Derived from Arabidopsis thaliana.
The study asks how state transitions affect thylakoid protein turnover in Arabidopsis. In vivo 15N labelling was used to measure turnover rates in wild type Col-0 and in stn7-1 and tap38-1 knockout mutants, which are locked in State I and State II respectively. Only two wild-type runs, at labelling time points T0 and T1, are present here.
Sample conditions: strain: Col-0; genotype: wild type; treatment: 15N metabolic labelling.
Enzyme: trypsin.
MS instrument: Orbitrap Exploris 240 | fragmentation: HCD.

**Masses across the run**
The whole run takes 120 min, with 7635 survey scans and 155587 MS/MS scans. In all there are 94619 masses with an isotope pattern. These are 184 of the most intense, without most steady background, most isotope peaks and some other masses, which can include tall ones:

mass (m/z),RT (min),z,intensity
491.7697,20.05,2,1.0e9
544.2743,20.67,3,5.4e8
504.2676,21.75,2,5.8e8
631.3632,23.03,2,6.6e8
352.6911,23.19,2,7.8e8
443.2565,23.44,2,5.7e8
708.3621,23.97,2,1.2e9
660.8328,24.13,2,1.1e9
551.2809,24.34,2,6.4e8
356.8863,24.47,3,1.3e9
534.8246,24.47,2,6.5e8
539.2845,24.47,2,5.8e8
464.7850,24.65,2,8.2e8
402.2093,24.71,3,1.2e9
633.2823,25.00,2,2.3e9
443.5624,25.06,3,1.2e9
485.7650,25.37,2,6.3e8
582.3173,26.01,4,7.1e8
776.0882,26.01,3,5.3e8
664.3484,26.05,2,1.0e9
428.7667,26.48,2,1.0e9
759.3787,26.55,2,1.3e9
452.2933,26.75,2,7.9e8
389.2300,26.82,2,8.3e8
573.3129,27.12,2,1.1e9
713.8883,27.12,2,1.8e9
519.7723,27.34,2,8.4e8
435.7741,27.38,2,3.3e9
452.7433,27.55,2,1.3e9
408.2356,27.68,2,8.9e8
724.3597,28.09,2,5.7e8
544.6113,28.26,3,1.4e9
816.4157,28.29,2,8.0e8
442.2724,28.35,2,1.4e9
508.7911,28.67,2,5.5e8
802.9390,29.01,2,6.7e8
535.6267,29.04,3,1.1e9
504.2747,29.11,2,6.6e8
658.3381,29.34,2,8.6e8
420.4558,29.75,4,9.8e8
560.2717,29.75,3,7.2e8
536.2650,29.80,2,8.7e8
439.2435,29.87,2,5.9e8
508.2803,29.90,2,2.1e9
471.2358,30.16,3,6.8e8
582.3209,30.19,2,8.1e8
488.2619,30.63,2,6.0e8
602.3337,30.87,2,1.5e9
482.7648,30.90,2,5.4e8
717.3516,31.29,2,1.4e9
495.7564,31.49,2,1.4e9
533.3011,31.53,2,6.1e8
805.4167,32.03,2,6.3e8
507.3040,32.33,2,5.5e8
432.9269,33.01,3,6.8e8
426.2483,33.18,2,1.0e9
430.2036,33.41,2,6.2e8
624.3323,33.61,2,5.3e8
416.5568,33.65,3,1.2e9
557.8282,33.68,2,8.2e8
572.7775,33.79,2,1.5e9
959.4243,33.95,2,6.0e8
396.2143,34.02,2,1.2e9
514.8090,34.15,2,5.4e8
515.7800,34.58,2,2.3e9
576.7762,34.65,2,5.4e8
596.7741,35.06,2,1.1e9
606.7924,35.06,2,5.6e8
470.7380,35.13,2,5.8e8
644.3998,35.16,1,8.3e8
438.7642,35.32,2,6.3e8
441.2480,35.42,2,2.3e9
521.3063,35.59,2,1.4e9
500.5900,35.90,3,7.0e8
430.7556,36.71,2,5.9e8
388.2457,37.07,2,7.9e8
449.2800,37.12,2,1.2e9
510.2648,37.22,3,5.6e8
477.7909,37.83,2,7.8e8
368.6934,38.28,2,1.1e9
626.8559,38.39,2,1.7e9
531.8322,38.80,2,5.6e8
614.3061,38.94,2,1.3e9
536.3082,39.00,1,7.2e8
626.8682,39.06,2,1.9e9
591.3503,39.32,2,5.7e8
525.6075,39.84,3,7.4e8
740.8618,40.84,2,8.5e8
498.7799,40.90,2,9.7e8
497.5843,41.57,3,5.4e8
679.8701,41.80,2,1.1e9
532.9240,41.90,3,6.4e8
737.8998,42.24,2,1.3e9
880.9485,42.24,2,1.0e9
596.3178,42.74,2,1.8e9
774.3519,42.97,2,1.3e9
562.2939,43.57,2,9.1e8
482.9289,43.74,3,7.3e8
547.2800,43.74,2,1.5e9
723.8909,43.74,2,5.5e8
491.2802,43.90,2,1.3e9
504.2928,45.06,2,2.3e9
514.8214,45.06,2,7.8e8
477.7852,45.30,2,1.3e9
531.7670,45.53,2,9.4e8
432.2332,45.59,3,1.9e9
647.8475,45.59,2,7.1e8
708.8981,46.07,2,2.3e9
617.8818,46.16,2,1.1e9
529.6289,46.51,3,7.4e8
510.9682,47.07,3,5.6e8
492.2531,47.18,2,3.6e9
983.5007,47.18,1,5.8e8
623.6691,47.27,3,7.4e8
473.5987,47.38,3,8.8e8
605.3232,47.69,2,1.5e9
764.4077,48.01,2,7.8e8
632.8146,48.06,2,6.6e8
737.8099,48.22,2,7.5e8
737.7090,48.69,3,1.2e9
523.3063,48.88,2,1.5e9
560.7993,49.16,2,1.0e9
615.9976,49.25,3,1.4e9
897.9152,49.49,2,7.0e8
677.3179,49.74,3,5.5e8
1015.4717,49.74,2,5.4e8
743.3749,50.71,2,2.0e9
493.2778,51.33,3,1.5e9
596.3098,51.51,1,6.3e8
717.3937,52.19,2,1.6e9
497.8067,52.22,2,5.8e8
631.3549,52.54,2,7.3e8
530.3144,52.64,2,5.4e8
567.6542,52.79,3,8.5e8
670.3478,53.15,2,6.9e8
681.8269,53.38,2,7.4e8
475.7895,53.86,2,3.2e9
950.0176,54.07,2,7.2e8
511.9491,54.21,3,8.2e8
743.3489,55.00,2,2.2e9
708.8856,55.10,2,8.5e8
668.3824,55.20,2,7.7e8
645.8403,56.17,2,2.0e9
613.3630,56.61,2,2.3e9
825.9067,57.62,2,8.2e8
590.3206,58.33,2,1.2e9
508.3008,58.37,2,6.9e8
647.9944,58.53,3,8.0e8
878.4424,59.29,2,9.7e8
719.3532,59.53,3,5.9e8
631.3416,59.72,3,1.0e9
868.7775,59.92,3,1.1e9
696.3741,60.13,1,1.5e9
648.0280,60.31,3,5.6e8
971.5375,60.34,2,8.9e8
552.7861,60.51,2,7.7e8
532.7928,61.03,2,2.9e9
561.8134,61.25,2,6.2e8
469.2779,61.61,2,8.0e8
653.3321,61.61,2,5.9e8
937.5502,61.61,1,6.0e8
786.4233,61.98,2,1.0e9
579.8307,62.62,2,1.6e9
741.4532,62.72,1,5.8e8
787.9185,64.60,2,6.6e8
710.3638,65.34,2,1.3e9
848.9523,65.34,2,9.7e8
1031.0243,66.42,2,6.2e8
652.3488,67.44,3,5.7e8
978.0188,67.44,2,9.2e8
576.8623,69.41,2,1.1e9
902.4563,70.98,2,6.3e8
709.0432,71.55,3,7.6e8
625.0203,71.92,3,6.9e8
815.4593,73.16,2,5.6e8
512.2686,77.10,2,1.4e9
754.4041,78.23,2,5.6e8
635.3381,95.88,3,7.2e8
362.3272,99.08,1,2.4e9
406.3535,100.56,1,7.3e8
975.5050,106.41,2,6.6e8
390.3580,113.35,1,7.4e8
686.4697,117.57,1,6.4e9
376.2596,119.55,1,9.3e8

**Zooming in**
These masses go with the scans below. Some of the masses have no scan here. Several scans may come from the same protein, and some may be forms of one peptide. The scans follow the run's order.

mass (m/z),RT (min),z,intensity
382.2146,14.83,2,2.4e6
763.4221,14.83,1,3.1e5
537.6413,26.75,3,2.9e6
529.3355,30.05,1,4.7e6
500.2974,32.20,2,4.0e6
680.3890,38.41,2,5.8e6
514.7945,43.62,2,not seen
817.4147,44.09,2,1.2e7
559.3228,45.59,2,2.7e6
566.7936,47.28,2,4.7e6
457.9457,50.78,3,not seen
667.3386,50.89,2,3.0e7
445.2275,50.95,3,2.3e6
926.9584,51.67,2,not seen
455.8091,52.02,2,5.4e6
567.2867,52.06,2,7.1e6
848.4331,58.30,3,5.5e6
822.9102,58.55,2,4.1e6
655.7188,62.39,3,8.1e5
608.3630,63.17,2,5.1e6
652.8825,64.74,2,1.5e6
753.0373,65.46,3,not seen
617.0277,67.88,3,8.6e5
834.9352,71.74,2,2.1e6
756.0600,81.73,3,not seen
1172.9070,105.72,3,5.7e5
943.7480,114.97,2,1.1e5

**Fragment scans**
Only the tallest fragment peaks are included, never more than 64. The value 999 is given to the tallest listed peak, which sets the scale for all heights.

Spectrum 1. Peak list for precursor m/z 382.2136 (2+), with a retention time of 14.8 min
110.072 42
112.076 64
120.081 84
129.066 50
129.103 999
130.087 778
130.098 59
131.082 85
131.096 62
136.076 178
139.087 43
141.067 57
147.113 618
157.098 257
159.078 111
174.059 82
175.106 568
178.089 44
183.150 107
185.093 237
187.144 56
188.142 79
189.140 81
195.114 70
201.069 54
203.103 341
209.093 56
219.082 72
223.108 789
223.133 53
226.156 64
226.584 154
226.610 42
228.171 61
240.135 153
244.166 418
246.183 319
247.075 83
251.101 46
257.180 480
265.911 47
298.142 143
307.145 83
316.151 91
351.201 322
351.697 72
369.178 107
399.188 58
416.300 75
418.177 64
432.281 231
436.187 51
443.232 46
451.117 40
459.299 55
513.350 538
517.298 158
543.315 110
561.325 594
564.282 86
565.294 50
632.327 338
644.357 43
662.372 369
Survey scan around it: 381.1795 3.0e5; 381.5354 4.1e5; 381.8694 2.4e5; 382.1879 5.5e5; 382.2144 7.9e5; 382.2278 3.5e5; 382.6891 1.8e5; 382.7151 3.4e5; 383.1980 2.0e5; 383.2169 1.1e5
Interpretation: TTESVVK
ID confidence: 99%
Fragment ions:
- y1-H2O, 129.10
- y1-NH3, 130.09
- y1, 147.11
- a2, 175.11
- b2-H2O, 185.09
- b2, 203.10
- y2-H2O, 228.17
- y2, 246.18
- int. ESV-H2O, 298.14
- int. ESV, 316.15
- y4, 432.28
- y5-H2O, 543.32
- y5, 561.33
- y6-H2O, 644.36
- y6, 662.37

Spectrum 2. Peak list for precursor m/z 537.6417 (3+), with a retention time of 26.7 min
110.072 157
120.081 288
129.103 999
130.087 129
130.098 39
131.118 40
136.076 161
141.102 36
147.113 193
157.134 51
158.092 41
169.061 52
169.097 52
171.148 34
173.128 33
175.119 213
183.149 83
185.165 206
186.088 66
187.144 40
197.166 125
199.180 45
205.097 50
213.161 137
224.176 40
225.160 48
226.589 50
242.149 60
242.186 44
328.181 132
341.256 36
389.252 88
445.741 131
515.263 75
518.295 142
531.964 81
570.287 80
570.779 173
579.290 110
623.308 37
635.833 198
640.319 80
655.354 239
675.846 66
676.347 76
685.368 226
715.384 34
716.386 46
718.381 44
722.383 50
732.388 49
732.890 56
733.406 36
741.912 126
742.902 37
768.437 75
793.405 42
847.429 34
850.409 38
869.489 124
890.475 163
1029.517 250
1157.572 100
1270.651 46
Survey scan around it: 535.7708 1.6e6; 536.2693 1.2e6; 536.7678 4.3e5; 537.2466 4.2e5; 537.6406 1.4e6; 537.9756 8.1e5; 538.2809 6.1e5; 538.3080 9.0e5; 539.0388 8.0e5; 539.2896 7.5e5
Interpretation: KLVLQC[Carbamidomethyl]TLHETIR
ID confidence: 99%
Fragment ions:
- imm. H, 110.07
- y1-NH3, 158.09
- y1, 175.12
- int. LV-CO, 185.17
- int. LV, 213.16
- b2-H2O, 224.18
- b2-NH3, 225.16
- int. LQ, 242.15
- b2, 242.19
- y5 2+, 328.18
- b3, 341.26
- y3, 389.25
- y8 2+, 515.26
- y4, 518.30
- p-NH3 3+, 531.96
- y9-H2O 2+, 570.29
- y9-NH3 2+, 570.78
- y9 2+, 579.29
- y10 2+, 635.83
- y5, 655.35
- y11 2+, 685.37
- y12 2+, 741.91
- y6, 768.44
- y7, 869.49
- y8, 1029.52
- y9, 1157.57
- y10, 1270.65

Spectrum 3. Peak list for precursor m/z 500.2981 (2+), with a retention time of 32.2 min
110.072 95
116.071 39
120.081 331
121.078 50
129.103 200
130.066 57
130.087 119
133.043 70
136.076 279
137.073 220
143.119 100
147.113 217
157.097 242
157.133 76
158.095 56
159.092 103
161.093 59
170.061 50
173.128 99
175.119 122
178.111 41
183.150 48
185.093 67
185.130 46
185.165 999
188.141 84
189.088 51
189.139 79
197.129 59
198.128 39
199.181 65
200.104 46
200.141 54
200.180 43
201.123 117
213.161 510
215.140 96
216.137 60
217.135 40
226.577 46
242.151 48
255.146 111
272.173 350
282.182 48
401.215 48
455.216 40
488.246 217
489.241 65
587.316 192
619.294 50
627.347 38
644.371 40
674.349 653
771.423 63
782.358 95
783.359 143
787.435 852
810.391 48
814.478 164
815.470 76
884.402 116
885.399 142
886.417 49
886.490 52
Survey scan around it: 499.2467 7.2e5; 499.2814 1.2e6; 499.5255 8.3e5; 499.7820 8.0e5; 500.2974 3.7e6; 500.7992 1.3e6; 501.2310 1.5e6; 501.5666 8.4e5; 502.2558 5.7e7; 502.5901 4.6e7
Interpretation: LVISVSEPR
ID confidence: 99%
Fragment ions:
- y1-NH3, 158.10
- int. IS-CO, 173.13
- y1, 175.12
- a2, 185.17
- int. IS, 201.12
- b2, 213.16
- y2-NH3, 255.15
- y2, 272.17
- y3, 401.22
- y4, 488.25
- y5, 587.32
- y6, 674.35
- y7, 787.44

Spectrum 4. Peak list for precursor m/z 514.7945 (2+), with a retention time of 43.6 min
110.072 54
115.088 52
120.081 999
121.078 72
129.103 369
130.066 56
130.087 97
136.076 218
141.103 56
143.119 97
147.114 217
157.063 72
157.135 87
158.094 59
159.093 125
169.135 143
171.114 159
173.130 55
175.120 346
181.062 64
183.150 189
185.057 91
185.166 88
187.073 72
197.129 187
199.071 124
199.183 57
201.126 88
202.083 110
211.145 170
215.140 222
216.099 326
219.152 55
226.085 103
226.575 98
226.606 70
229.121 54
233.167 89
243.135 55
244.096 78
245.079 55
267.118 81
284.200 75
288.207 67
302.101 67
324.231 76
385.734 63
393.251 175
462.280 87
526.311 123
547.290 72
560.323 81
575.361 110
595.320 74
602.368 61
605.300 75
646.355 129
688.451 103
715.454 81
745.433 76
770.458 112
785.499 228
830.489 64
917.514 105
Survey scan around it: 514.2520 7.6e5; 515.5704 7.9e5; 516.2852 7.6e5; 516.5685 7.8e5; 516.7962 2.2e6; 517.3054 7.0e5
Interpretation: NEPLIMALK
ID confidence: 99%
Fragment ions:
- y1-H2O, 129.10
- y1-NH3, 130.09
- y1, 147.11
- a2, 216.10
- b2-H2O, 226.09
- b2, 244.10
- y7 2+, 393.25
- y4, 462.28
- y5, 575.36
- y6, 688.45
- y7, 785.50

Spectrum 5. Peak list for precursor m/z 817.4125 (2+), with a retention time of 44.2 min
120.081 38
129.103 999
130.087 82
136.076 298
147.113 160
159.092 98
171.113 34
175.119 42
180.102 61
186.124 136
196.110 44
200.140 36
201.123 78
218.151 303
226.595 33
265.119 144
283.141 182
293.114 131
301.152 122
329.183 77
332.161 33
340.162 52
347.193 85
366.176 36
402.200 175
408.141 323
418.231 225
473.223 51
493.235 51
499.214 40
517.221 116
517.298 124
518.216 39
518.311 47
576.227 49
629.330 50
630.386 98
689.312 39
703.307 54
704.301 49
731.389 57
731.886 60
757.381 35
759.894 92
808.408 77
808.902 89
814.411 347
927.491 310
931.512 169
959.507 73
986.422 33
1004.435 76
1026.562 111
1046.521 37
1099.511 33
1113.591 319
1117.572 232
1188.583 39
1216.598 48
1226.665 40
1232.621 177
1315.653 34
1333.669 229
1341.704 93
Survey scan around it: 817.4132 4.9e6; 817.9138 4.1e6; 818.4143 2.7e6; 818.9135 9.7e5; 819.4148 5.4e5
Interpretation: DGKTDWDSVIVAEAK
ID confidence: 99%
Fragment ions:
- y1-H2O, 129.10
- y1-NH3, 130.09
- y1, 147.11
- imm. W, 159.09
- int. VA, 171.11
- int. GK, 186.12
- y2-H2O, 200.14
- y2-NH3, 201.12
- y2, 218.15
- b3-H2O, 283.14
- b3, 301.15
- y3-H2O, 329.18
- y3, 347.19
- b4, 402.20
- y4, 418.23
- b5-H2O, 499.21
- y5, 517.30
- y6, 630.39
- b6, 703.31
- y13 2+, 731.39
- y13 2+ 13C, 731.89
- y14 2+, 759.89
- p-H2O 2+, 808.41
- p-NH3 2+, 808.90
- y9, 931.51
- b9-H2O, 986.42
- b9, 1004.44
- b10-H2O, 1099.51
- b11, 1216.60
- y11, 1232.62
- y12-H2O, 1315.65
- y12, 1333.67

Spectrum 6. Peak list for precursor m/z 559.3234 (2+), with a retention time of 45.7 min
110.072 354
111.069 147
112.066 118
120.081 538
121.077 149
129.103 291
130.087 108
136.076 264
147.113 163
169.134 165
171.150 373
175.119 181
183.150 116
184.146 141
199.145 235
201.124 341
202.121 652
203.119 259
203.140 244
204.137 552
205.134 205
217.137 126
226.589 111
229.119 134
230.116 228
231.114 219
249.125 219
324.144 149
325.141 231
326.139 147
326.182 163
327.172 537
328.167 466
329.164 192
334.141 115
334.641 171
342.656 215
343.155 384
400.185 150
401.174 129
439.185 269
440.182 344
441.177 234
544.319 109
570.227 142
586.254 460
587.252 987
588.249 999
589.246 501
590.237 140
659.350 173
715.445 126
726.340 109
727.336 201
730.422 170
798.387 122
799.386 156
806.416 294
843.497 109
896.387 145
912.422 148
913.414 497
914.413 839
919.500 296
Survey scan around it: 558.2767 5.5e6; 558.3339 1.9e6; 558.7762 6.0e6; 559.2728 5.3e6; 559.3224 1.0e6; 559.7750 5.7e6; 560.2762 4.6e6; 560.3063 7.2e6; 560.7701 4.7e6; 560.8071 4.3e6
Interpretation: VVIFDLQQR
ID confidence: 85%
Other candidates: anything else (15%)
Fragment ions:
- imm. F, 120.08
- a2, 171.15
- y1, 175.12
- b2, 199.15
- y4, 544.32
- y5, 659.35
- y6, 806.42
- y7, 919.50

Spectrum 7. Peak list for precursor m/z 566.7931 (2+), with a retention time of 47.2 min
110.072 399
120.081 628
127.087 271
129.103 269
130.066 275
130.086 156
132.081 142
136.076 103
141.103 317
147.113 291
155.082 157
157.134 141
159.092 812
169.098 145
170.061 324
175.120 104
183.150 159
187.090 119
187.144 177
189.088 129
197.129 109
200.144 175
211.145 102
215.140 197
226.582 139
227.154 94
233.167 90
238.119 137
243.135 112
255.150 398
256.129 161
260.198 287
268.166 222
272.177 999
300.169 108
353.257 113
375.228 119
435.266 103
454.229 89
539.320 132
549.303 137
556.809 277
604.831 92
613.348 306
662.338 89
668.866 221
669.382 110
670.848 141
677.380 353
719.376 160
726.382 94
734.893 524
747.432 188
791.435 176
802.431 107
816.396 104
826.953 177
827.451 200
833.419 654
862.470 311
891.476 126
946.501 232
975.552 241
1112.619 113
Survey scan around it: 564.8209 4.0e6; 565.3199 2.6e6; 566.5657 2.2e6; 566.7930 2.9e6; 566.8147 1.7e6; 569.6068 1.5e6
Interpretation: WINGTWDLK
ID confidence: 99%
Fragment ions:
- y1-H2O, 129.10
- y1-NH3, 130.09
- y1, 147.11
- imm. W, 159.09
- y2, 260.20
- a2, 272.18
- b2, 300.17
- y3, 375.23
- y6, 719.38
- y7-NH3, 816.40
- y7, 833.42
- y8, 946.50

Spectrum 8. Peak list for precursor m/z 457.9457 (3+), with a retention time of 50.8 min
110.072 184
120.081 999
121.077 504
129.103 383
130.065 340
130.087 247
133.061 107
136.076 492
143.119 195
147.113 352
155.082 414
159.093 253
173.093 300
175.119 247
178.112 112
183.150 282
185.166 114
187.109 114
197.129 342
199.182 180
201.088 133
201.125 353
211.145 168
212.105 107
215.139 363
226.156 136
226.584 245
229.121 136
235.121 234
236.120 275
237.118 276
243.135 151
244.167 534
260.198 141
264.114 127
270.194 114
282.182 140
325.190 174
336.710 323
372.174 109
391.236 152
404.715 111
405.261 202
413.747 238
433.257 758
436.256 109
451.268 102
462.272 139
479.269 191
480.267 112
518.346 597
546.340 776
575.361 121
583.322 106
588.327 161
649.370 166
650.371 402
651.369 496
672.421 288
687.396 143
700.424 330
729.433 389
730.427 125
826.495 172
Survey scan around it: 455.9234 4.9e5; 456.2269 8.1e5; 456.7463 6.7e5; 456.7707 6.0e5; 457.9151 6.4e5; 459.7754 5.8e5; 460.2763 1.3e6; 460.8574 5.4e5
Interpretation: RLYIPGPLAFPK
ID confidence: 99%
Fragment ions:
- imm. F, 120.08
- y1-H2O, 129.10
- y1-NH3, 130.09
- imm. Y, 136.08
- y1, 147.11
- y2-H2O, 226.16
- y2, 244.17
- b2, 270.19
- int. PLA, 282.18
- y6 2+, 336.71
- y3, 391.24
- a3, 405.26
- y8 2+, 413.75
- b3, 433.26
- int. PGPLA, 436.26
- y4, 462.27
- a4, 518.35
- b4, 546.34
- y5, 575.36
- a6, 672.42
- b6, 700.42
- y7, 729.43
- y8, 826.50

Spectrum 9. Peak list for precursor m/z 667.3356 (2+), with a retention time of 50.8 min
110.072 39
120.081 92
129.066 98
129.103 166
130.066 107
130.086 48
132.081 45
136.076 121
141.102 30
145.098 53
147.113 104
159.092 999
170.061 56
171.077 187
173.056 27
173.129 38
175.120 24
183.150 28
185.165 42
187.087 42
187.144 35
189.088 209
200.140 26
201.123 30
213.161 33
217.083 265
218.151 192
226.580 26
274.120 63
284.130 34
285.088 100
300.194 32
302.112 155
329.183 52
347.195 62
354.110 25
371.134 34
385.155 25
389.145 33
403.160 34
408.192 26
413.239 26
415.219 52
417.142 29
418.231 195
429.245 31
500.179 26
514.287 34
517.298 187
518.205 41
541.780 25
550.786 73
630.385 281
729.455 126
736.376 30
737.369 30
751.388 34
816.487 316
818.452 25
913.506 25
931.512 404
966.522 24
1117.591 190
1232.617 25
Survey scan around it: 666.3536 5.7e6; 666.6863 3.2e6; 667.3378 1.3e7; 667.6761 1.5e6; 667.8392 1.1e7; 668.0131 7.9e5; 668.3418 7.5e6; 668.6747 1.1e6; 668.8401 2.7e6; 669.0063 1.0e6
Against scan 5, the neutral mass is about 300.15 Da lighter. Recurring here: scan 5's y1, y2, y3, y4, y5, y6, y9 and y11. Moved by the same mass: scan 5's b6 to 403.16 (b3 here).
Interpretation: TDWDSVIVAEAK
ID confidence: 99%
Fragment ions:
- y1-H2O, 129.10
- y1-NH3, 130.09
- y1, 147.11
- imm. W, 159.09
- int. VI-CO, 185.17
- a2, 189.09
- y2-H2O, 200.14
- y2-NH3, 201.12
- int. VI, 213.16
- b2, 217.08
- y2, 218.15
- int. DW-CO, 274.12
- int. SVI, 300.19
- int. DW, 302.11
- y3-H2O, 329.18
- y3, 347.20
- int. WDS-H2O, 371.13
- b3-H2O, 385.16
- int. WDS, 389.15
- b3, 403.16
- int. IVAE, 413.24
- int. DSVI, 415.22
- int. DWD, 417.14
- y4, 418.23
- b4-H2O, 500.18
- y5, 517.30
- y10-NH3 2+, 550.79
- y6, 630.39
- y7, 729.46
- y8, 816.49
- y9-H2O, 913.51
- y9, 931.51
- y10, 1117.59
- y11, 1232.62

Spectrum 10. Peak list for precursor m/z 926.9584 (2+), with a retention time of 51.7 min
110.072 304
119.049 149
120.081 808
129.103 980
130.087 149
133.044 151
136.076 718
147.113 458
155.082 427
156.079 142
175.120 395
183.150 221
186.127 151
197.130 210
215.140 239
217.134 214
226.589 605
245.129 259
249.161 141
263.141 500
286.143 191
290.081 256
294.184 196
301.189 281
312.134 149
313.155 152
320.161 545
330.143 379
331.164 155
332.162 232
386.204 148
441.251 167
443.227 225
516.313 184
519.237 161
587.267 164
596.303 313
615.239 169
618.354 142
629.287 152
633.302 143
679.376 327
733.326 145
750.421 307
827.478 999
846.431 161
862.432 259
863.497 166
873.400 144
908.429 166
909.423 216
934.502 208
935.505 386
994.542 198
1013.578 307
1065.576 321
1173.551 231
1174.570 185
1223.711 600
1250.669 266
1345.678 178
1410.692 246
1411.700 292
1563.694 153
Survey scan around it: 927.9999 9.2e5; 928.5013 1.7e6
Interpretation: NSQLC[Carbamidomethyl]GQAMIAYLQQK
ID confidence: 99%
Fragment ions:
- y1-H2O, 129.10
- y1-NH3, 130.09
- imm. C(cam), 133.04
- imm. Y, 136.08
- y1, 147.11
- b3-H2O, 312.13
- b3, 330.14
- y3-NH3, 386.20
- b4, 443.23
- y4, 516.31
- y5, 679.38
- y6, 750.42
- y7, 863.50
- y8, 994.54
- y9, 1065.58
- y11, 1250.67
- y12, 1410.69
- y12 13C, 1411.70

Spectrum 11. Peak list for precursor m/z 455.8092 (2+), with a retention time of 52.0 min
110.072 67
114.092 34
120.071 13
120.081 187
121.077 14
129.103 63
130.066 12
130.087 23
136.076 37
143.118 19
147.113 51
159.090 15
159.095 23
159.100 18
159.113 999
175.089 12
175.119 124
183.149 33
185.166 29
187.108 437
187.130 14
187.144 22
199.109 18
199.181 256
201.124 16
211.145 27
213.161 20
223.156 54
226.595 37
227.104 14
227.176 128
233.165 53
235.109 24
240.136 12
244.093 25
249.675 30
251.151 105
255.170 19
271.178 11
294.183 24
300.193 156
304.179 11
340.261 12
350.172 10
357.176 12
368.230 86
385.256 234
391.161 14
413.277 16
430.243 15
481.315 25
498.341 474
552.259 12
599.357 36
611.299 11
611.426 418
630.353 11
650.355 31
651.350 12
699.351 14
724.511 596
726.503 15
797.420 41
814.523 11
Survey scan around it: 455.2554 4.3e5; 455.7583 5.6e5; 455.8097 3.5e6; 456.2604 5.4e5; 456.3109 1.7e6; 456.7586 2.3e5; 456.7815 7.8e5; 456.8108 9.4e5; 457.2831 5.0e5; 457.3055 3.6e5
Interpretation: SVLILPLR
ID confidence: 99%
Fragment ions:
- a2, 159.11
- y1, 175.12
- int. LP-CO, 183.15
- int. VL-CO, 185.17
- b2, 187.11
- int. LI-CO, 199.18
- int. LP, 211.15
- int. VL, 213.16
- int. LI, 227.18
- y4 2+, 249.68
- y2-NH3, 271.18
- b3, 300.19
- int. LIL, 340.26
- y3-NH3, 368.23
- y3, 385.26
- b4, 413.28
- y4-NH3, 481.32
- y4, 498.34
- y5, 611.43
- y6, 724.51

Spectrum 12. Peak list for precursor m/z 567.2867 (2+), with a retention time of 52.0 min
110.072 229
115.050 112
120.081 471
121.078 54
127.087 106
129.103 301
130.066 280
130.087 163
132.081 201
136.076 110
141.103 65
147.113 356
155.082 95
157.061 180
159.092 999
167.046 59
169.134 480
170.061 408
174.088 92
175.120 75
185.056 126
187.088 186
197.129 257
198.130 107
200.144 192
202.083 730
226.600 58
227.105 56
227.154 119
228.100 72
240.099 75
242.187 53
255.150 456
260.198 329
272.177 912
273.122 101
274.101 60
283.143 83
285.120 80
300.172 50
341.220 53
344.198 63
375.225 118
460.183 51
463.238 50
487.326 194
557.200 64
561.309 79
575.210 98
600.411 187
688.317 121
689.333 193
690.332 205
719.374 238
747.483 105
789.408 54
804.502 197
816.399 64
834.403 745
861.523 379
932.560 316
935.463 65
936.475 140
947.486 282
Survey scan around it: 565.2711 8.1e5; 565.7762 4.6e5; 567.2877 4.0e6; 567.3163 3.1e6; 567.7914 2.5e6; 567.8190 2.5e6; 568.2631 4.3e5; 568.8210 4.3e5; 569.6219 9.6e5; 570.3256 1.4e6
Compared with scan 7, the neutral mass is about 0.99 Da heavier. Shared peaks include scan 7's b2, y1, y2, y3 and y6. Shifted by that mass: that scan's y7 to 834.40, y8 to 947.49.
Interpretation: WIN[Deamidated]GTWDLK
ID confidence: 99%
Fragment ions:
- y1-H2O, 129.10
- y1-NH3, 130.09
- y1, 147.11
- imm. W, 159.09
- y2-H2O, 242.19
- y2, 260.20
- a2, 272.18
- b2, 300.17
- y3, 375.23
- int. N[Deamidated]GTW, 460.18
- y4, 561.31
- y6, 719.37
- y7-H2O, 816.40
- y7, 834.40
- y8, 947.49

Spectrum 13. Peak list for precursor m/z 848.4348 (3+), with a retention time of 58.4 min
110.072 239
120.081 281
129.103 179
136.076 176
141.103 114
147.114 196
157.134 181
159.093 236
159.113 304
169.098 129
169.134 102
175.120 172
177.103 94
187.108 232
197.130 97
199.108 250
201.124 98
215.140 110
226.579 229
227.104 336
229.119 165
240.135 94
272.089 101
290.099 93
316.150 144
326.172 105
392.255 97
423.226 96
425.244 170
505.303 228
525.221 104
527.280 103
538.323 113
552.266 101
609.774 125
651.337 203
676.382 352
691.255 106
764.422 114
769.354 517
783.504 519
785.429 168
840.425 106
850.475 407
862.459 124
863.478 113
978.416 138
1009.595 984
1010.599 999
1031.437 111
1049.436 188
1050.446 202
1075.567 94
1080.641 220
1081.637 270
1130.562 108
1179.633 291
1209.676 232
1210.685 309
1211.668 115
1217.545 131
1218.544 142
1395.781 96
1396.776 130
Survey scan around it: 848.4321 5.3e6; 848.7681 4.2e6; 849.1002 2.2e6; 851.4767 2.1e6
Interpretation: SSDSGSTSPTAAVSVEAPEPVEVIVK
ID confidence: 90%
Fragment ions:
- y1-H2O, 129.10
- y1, 147.11
- b3-H2O, 272.09
- b3, 290.10
- int. SVE, 316.15
- int. EPV, 326.17
- y7 2+, 392.26
- int. PEPV, 423.23
- int. PVEV, 425.24
- y9 2+, 505.30
- int. PVEVI, 538.32
- int. PEPVE, 552.27
- int. PEPVEV, 651.34
- b8-H2O, 691.26
- y7, 783.50
- b11, 978.42
- y9, 1009.60
- y9 13C, 1010.60
- b12-H2O, 1031.44
- b12, 1049.44
- b12 13C, 1050.45
- y22-NH3 2+, 1075.57
- y10, 1080.64
- y10 13C, 1081.64
- y11, 1209.68
- y11 13C, 1210.69
- b14-H2O, 1217.55
- b14-H2O 13C, 1218.54
- y13, 1395.78
- y13 13C, 1396.78

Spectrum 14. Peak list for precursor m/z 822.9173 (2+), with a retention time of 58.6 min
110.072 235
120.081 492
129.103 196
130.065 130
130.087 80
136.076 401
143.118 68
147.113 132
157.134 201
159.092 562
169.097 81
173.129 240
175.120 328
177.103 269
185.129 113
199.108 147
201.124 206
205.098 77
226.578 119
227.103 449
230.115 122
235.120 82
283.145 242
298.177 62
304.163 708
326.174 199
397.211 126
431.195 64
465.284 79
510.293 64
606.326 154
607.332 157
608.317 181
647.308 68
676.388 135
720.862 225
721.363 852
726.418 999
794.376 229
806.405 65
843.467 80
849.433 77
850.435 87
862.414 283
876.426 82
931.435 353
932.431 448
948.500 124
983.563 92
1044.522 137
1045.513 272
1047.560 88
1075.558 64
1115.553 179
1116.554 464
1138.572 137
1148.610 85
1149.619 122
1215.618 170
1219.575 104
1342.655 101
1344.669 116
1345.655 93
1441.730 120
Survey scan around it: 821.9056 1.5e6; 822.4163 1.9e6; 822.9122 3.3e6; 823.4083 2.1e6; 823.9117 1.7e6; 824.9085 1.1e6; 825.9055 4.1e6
Interpretation: GFPEVALHFVEDER
ID confidence: 90%
Fragment ions:
- imm. H, 110.07
- imm. F, 120.08
- y1, 175.12
- a2, 177.10
- b2, 205.10
- y2, 304.16
- int. PEV, 326.17
- int. PEVA, 397.21
- b4, 431.20
- int. PEVAL, 510.29
- y5, 647.31
- y12 2+, 720.86
- y6, 794.38
- y7, 931.44
- y8, 1044.52
- y9, 1115.55

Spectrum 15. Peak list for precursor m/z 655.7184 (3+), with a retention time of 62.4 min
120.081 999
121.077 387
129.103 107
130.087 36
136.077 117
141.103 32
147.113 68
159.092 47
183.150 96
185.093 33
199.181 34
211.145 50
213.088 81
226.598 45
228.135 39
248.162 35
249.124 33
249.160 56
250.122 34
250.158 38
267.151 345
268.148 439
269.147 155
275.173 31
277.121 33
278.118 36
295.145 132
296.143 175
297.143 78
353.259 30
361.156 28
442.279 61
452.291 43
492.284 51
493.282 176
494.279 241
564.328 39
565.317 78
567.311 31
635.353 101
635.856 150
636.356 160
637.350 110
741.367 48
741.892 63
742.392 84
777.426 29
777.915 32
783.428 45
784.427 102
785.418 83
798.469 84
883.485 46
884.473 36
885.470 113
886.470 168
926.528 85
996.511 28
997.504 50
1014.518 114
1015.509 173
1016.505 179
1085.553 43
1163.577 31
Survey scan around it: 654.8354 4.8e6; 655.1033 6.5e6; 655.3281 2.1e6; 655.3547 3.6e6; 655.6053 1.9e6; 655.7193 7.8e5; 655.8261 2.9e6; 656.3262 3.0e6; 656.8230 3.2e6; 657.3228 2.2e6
Interpretation: KIASPTITNIQGWLPGLR
ID confidence: 90%
Fragment ions:
- imm. W, 159.09
- b5 2+, 249.16
- y4, 442.28
- y14 2+, 783.43
- y7, 798.47
- b9, 926.53

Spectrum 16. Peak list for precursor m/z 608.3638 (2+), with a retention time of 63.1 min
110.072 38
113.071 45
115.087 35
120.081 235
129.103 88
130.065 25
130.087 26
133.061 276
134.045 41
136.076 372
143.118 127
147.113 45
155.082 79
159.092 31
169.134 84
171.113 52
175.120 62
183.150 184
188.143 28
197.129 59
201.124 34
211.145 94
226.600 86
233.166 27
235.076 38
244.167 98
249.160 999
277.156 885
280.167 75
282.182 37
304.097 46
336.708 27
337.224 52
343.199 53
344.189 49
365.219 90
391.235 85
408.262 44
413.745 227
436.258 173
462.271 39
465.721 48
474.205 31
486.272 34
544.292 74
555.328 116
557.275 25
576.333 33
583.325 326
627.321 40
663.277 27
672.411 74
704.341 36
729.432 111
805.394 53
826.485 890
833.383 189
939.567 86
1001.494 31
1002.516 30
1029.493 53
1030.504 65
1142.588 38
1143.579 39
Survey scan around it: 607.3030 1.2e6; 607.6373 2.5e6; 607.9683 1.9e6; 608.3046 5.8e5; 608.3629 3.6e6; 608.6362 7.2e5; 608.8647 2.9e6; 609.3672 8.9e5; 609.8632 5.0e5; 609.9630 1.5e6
Relative to scan 8, this peptide measures about 156.10 Da lighter. Recurring here: scan 8's y1, y2, y3, y4, y6 2+, y7, y8 and y8 2+. Shifted by that mass: that scan's b3 to 277.16 (b2 here).
Interpretation: LYIPGPLAFPK
ID confidence: 99%
Fragment ions:
- imm. F, 120.08
- y1-H2O, 129.10
- y1-NH3, 130.09
- imm. Y, 136.08
- y1, 147.11
- int. PG, 155.08
- int. IP-CO, 183.15
- int. IP, 211.15
- y2, 244.17
- a2, 249.16
- b2, 277.16
- int. PLA, 282.18
- y6 2+, 336.71
- y7 2+, 365.22
- y3, 391.24
- y8 2+, 413.75
- int. PGPLA, 436.26
- y4, 462.27
- int. PGPLAF, 583.33
- y6, 672.41
- y7, 729.43
- y8, 826.49
- y9, 939.57

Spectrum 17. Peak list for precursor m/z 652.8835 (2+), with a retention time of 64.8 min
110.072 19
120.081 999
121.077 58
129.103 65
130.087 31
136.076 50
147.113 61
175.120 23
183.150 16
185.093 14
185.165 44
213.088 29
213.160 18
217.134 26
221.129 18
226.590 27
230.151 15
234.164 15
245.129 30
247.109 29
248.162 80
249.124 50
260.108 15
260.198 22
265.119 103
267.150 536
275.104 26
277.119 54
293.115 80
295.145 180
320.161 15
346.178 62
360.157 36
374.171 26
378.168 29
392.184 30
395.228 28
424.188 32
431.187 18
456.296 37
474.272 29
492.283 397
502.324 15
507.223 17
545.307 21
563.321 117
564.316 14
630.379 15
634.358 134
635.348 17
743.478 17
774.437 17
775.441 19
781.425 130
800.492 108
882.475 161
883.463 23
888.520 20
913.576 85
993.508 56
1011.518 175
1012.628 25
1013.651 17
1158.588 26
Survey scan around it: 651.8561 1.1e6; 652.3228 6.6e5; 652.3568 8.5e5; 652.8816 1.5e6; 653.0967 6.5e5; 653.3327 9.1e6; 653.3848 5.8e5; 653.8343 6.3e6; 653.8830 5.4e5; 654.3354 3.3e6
Interpretation: EYVLGLQLELK
ID confidence: 90%
Fragment ions:
- y1-H2O, 129.10
- y1-NH3, 130.09
- imm. Y, 136.08
- y1, 147.11
- y2, 260.20
- a2, 265.12
- b2-H2O, 275.10
- b2, 293.12
- b3-H2O, 374.17
- b3, 392.18
- y4, 502.32
- y5, 630.38
- y7, 800.49
- y8, 913.58
Probable co-eluting peptide: FFETFAAPFTK (2+, m/z 653.33): y2 248.16, b2 295.15, y3 395.23, b3 424.19, y4 492.28, y5 563.32, y6 634.36, y7 781.43, y8 882.48, y9 1011.52, y10 1158.59

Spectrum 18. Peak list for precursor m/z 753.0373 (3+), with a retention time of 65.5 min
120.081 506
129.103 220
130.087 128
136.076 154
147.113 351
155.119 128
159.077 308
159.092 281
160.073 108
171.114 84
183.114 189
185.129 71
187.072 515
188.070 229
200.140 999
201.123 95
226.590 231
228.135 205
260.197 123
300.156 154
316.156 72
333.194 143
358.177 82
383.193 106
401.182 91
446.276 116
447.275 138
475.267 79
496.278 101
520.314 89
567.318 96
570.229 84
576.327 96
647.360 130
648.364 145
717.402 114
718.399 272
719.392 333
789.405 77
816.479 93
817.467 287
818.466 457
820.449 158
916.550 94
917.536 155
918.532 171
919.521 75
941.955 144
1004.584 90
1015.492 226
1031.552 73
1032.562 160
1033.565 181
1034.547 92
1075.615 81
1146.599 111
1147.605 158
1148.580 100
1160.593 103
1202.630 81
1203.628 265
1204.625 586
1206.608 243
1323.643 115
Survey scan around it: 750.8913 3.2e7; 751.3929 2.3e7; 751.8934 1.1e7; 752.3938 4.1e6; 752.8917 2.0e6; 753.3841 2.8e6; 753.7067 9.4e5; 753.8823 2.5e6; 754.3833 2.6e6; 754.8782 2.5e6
Interpretation: NLFDETTLYDKQWQAAWK
ID confidence: 90%
Fragment ions:
- imm. F, 120.08
- y1-H2O, 129.10
- y1-NH3, 130.09
- imm. Y, 136.08
- y1, 147.11
- imm. W, 159.09
- a2, 200.14
- b2, 228.14
- y2, 333.19
- b3-NH3, 358.18
- y4, 475.27
- y6, 789.41
- y15 2+, 941.96
- y16 2+, 1015.49
- y9, 1160.59
- y10, 1323.64

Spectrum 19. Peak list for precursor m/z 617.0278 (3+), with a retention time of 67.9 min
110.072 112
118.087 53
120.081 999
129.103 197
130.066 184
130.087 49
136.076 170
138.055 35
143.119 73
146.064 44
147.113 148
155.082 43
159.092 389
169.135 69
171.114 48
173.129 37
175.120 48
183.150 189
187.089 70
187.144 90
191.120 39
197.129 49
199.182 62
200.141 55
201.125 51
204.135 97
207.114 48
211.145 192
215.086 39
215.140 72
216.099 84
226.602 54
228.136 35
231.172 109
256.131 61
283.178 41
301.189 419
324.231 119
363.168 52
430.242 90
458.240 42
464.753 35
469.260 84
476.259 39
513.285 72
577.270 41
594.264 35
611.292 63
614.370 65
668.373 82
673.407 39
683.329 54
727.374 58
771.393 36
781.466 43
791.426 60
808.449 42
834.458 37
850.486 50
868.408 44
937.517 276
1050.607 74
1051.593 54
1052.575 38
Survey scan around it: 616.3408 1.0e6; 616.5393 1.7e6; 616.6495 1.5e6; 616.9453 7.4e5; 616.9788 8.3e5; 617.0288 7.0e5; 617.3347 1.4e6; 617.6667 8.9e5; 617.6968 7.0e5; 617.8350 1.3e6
Interpretation: QSFLPLILPINHDTLK
ID confidence: 90%
Fragment ions:
- imm. H, 110.07
- imm. F, 120.08
- y1-H2O, 129.10
- y1-NH3, 130.09
- y1, 147.11
- b2, 216.10
- int. LPL, 324.23
- b3, 363.17
- b4-H2O, 458.24
- y8 2+, 469.26
- b4, 476.26
- b6-H2O, 668.37
- y6, 727.37
- b7-H2O, 781.47
- y8, 937.52
- y9, 1050.61

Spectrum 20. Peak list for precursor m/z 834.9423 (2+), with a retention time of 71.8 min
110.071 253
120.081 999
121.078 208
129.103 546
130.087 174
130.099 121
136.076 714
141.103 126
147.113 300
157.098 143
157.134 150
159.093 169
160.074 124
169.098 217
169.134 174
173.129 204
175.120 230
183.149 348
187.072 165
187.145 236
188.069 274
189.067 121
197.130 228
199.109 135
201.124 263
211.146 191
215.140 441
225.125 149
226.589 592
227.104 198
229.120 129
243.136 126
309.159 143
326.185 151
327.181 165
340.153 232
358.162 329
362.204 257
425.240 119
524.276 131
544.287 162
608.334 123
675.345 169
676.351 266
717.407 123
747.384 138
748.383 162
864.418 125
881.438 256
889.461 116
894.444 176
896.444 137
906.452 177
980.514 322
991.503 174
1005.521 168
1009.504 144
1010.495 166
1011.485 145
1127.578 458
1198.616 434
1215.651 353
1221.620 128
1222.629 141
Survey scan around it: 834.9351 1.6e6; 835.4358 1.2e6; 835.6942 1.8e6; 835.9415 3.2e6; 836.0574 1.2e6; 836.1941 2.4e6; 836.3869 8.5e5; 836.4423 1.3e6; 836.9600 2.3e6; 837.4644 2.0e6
Interpretation: ELDIAFVQDYISQK
ID confidence: 90%
Fragment ions:
- imm. F, 120.08
- y1-H2O, 129.10
- y1-NH3, 130.09
- imm. Y, 136.08
- y1, 147.11
- a2, 215.14
- b2-H2O, 225.13
- b2, 243.14
- b3-H2O, 340.15
- b3, 358.16
- y3, 362.20
- b5-H2O, 524.28
- y7-NH3, 864.42
- y7, 881.44
- y8, 980.51
- y9, 1127.58
- y10, 1198.62

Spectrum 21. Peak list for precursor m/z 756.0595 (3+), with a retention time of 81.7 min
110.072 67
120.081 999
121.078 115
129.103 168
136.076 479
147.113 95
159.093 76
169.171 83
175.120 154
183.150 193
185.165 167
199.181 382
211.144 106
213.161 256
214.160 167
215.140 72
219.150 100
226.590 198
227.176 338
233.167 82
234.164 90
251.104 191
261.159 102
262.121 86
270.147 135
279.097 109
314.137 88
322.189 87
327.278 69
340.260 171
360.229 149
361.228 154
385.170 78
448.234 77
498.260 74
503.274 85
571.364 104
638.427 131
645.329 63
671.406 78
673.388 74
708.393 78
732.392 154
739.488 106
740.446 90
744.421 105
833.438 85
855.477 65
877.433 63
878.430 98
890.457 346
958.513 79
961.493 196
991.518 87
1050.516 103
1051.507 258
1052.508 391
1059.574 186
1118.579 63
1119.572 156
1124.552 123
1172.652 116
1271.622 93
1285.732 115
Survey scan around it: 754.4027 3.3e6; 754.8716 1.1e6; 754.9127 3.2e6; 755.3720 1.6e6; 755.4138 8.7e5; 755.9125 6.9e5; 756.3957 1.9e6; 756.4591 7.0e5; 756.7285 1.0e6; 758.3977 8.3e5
Interpretation: SSLPIPTDAIFYAGTGNLLC[Carbamidomethyl]R
ID confidence: 90%
Fragment ions:
- imm. F, 120.08
- imm. Y, 136.08
- y1, 175.12
- b3-H2O, 270.15
- int. PTD, 314.14
- y3, 448.23
- int. PTDAI, 498.26
- int. PTDAIF, 645.33
- y6, 732.39
- y7, 833.44
- y8, 890.46
- y9, 961.49
- y10, 1124.55
- y11, 1271.62

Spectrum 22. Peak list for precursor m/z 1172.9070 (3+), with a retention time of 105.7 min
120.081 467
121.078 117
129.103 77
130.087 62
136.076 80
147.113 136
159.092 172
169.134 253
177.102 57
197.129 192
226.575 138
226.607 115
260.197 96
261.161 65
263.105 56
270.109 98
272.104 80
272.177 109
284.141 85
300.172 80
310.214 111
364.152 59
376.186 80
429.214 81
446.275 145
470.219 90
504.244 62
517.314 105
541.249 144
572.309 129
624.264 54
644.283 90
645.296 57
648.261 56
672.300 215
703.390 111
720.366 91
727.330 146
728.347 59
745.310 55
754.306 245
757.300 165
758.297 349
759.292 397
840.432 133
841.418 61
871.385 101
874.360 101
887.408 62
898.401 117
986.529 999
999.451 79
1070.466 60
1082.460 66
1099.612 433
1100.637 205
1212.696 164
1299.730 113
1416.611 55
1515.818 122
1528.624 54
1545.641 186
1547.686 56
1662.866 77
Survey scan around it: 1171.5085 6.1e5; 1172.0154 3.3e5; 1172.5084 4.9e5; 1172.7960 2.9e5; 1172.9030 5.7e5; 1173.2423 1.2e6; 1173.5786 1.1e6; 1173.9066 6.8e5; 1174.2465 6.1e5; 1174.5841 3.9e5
Interpretation: WLEENPETTSNDEPVLFDTSIIPWWAWIK
ID confidence: 99%
Fragment ions:
- imm. F, 120.08
- y1-H2O, 129.10
- y1-NH3, 130.09
- y1, 147.11
- imm. W, 159.09
- int. PV-CO, 169.13
- int. PV, 197.13
- y2, 260.20
- int. LF, 261.16
- int. FD, 263.11
- a2, 272.18
- int. PW, 284.14
- b2, 300.17
- int. PVL, 310.21
- int. FDT, 364.15
- int. LFD, 376.19
- b3, 429.21
- y3, 446.28
- int. PWW, 470.22
- y4, 517.31
- int. PVLFD, 572.31
- b5, 672.30
- y5, 703.39
- b7, 898.40
- y7, 986.53
- b8, 999.45
- y8, 1099.61
- y9, 1212.70
- y10, 1299.73
- b12, 1416.61
- y12, 1515.82
- b13-NH3, 1528.62
- b13, 1545.64
- y13, 1662.87

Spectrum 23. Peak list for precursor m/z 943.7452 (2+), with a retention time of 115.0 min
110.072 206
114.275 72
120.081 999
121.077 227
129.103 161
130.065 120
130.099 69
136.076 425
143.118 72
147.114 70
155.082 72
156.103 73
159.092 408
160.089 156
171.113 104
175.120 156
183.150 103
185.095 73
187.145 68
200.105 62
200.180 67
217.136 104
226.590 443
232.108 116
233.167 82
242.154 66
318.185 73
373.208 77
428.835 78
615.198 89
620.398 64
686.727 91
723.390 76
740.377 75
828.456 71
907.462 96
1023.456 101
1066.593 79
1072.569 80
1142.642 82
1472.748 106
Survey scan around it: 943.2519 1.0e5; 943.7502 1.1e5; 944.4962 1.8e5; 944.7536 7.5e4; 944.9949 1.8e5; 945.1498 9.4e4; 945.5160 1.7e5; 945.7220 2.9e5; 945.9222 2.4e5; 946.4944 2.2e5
Interpretation: unidentified

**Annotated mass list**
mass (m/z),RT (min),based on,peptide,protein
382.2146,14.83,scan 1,TTESVVK,LIL3.1
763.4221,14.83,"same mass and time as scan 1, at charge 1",TTESVVK,LIL3.1
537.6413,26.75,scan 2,KLVLQC[Carbamidomethyl]TLHETIR,At2g21390 (or a close relative)
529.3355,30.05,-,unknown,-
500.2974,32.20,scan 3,LVISVSEPR,Nicalin (A0A654FDL4)
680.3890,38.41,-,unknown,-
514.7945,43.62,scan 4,NEPLIMALK,Nicalin (A0A654FDL4)
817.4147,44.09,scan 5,DGKTDWDSVIVAEAK,LIL3.1
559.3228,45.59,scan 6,VVIFDLQQR,At2g21390 (or a close relative)
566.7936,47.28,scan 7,WINGTWDLK,LIL3.1
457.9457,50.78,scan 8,RLYIPGPLAFPK,FKBP16-3
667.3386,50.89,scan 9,TDWDSVIVAEAK,LIL3.1
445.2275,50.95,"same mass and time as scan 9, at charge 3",TDWDSVIVAEAK,LIL3.1
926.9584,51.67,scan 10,NSQLC[Carbamidomethyl]GQAMIAYLQQK,At2g21390 (or a close relative)
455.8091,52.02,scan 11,SVLILPLR,Nicalin (A0A654FDL4)
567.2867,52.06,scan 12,WIN[Deamidated]GTWDLK,LIL3.1
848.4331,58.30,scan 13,SSDSGSTSPTAAVSVEAPEPVEVIVK,LIL3.1
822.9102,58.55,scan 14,GFPEVALHFVEDER,At2g21390 (or a close relative)
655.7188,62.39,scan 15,KIASPTITNIQGWLPGLR,Nicalin (A0A654FDL4)
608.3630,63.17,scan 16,LYIPGPLAFPK,FKBP16-3
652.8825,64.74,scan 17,EYVLGLQLELK,At2g21390
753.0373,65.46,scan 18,NLFDETTLYDKQWQAAWK,LIL3.1
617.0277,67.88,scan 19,QSFLPLILPINHDTLK,PDIL5-2
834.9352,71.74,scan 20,ELDIAFVQDYISQK,Nicalin (A0A654FDL4)
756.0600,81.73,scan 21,SSLPIPTDAIFYAGTGNLLC[Carbamidomethyl]R,At2g21390
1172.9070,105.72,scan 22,WLEENPETTSNDEPVLFDTSIIPWWAWIK,LIL3.1
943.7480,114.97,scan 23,unknown,-

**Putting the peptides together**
- Scans 1, 5, 7, 9, 12, 13, 18 and 22: 7 peptides of Light-harvesting complex-like protein 3 isotype 1, chloroplastic (LIL3.1, Q9SYX1). These scans cover residues 41-66, 95-101, 107-115, 120-134, 138-166 and 233-250 of its 262 residues.
- Scans 2, 6, 10, 14, 17 and 21: 6 peptides of Coatomer subunit alpha-2 (At2g21390, Q9SJT9). These scans cover residues 449-469, 474-482, 519-531, 619-648 and 1056-1066 of its 1218 residues. 4 of the peptides could also come from a close relative.
- Scans 3, 4, 11, 15 and 20: 5 peptides of Nicalin (At3g44330, A0A654FDL4). These scans cover residues 82-103, 189-215 and 472-480 of its 565 residues.
- Scans 8 and 16: 2 peptides of Peptidyl-prolyl cis-trans isomerase FKBP16-3, chloroplastic (FKBP16-3, O22870). These scans cover residues 178-189 of its 223 residues.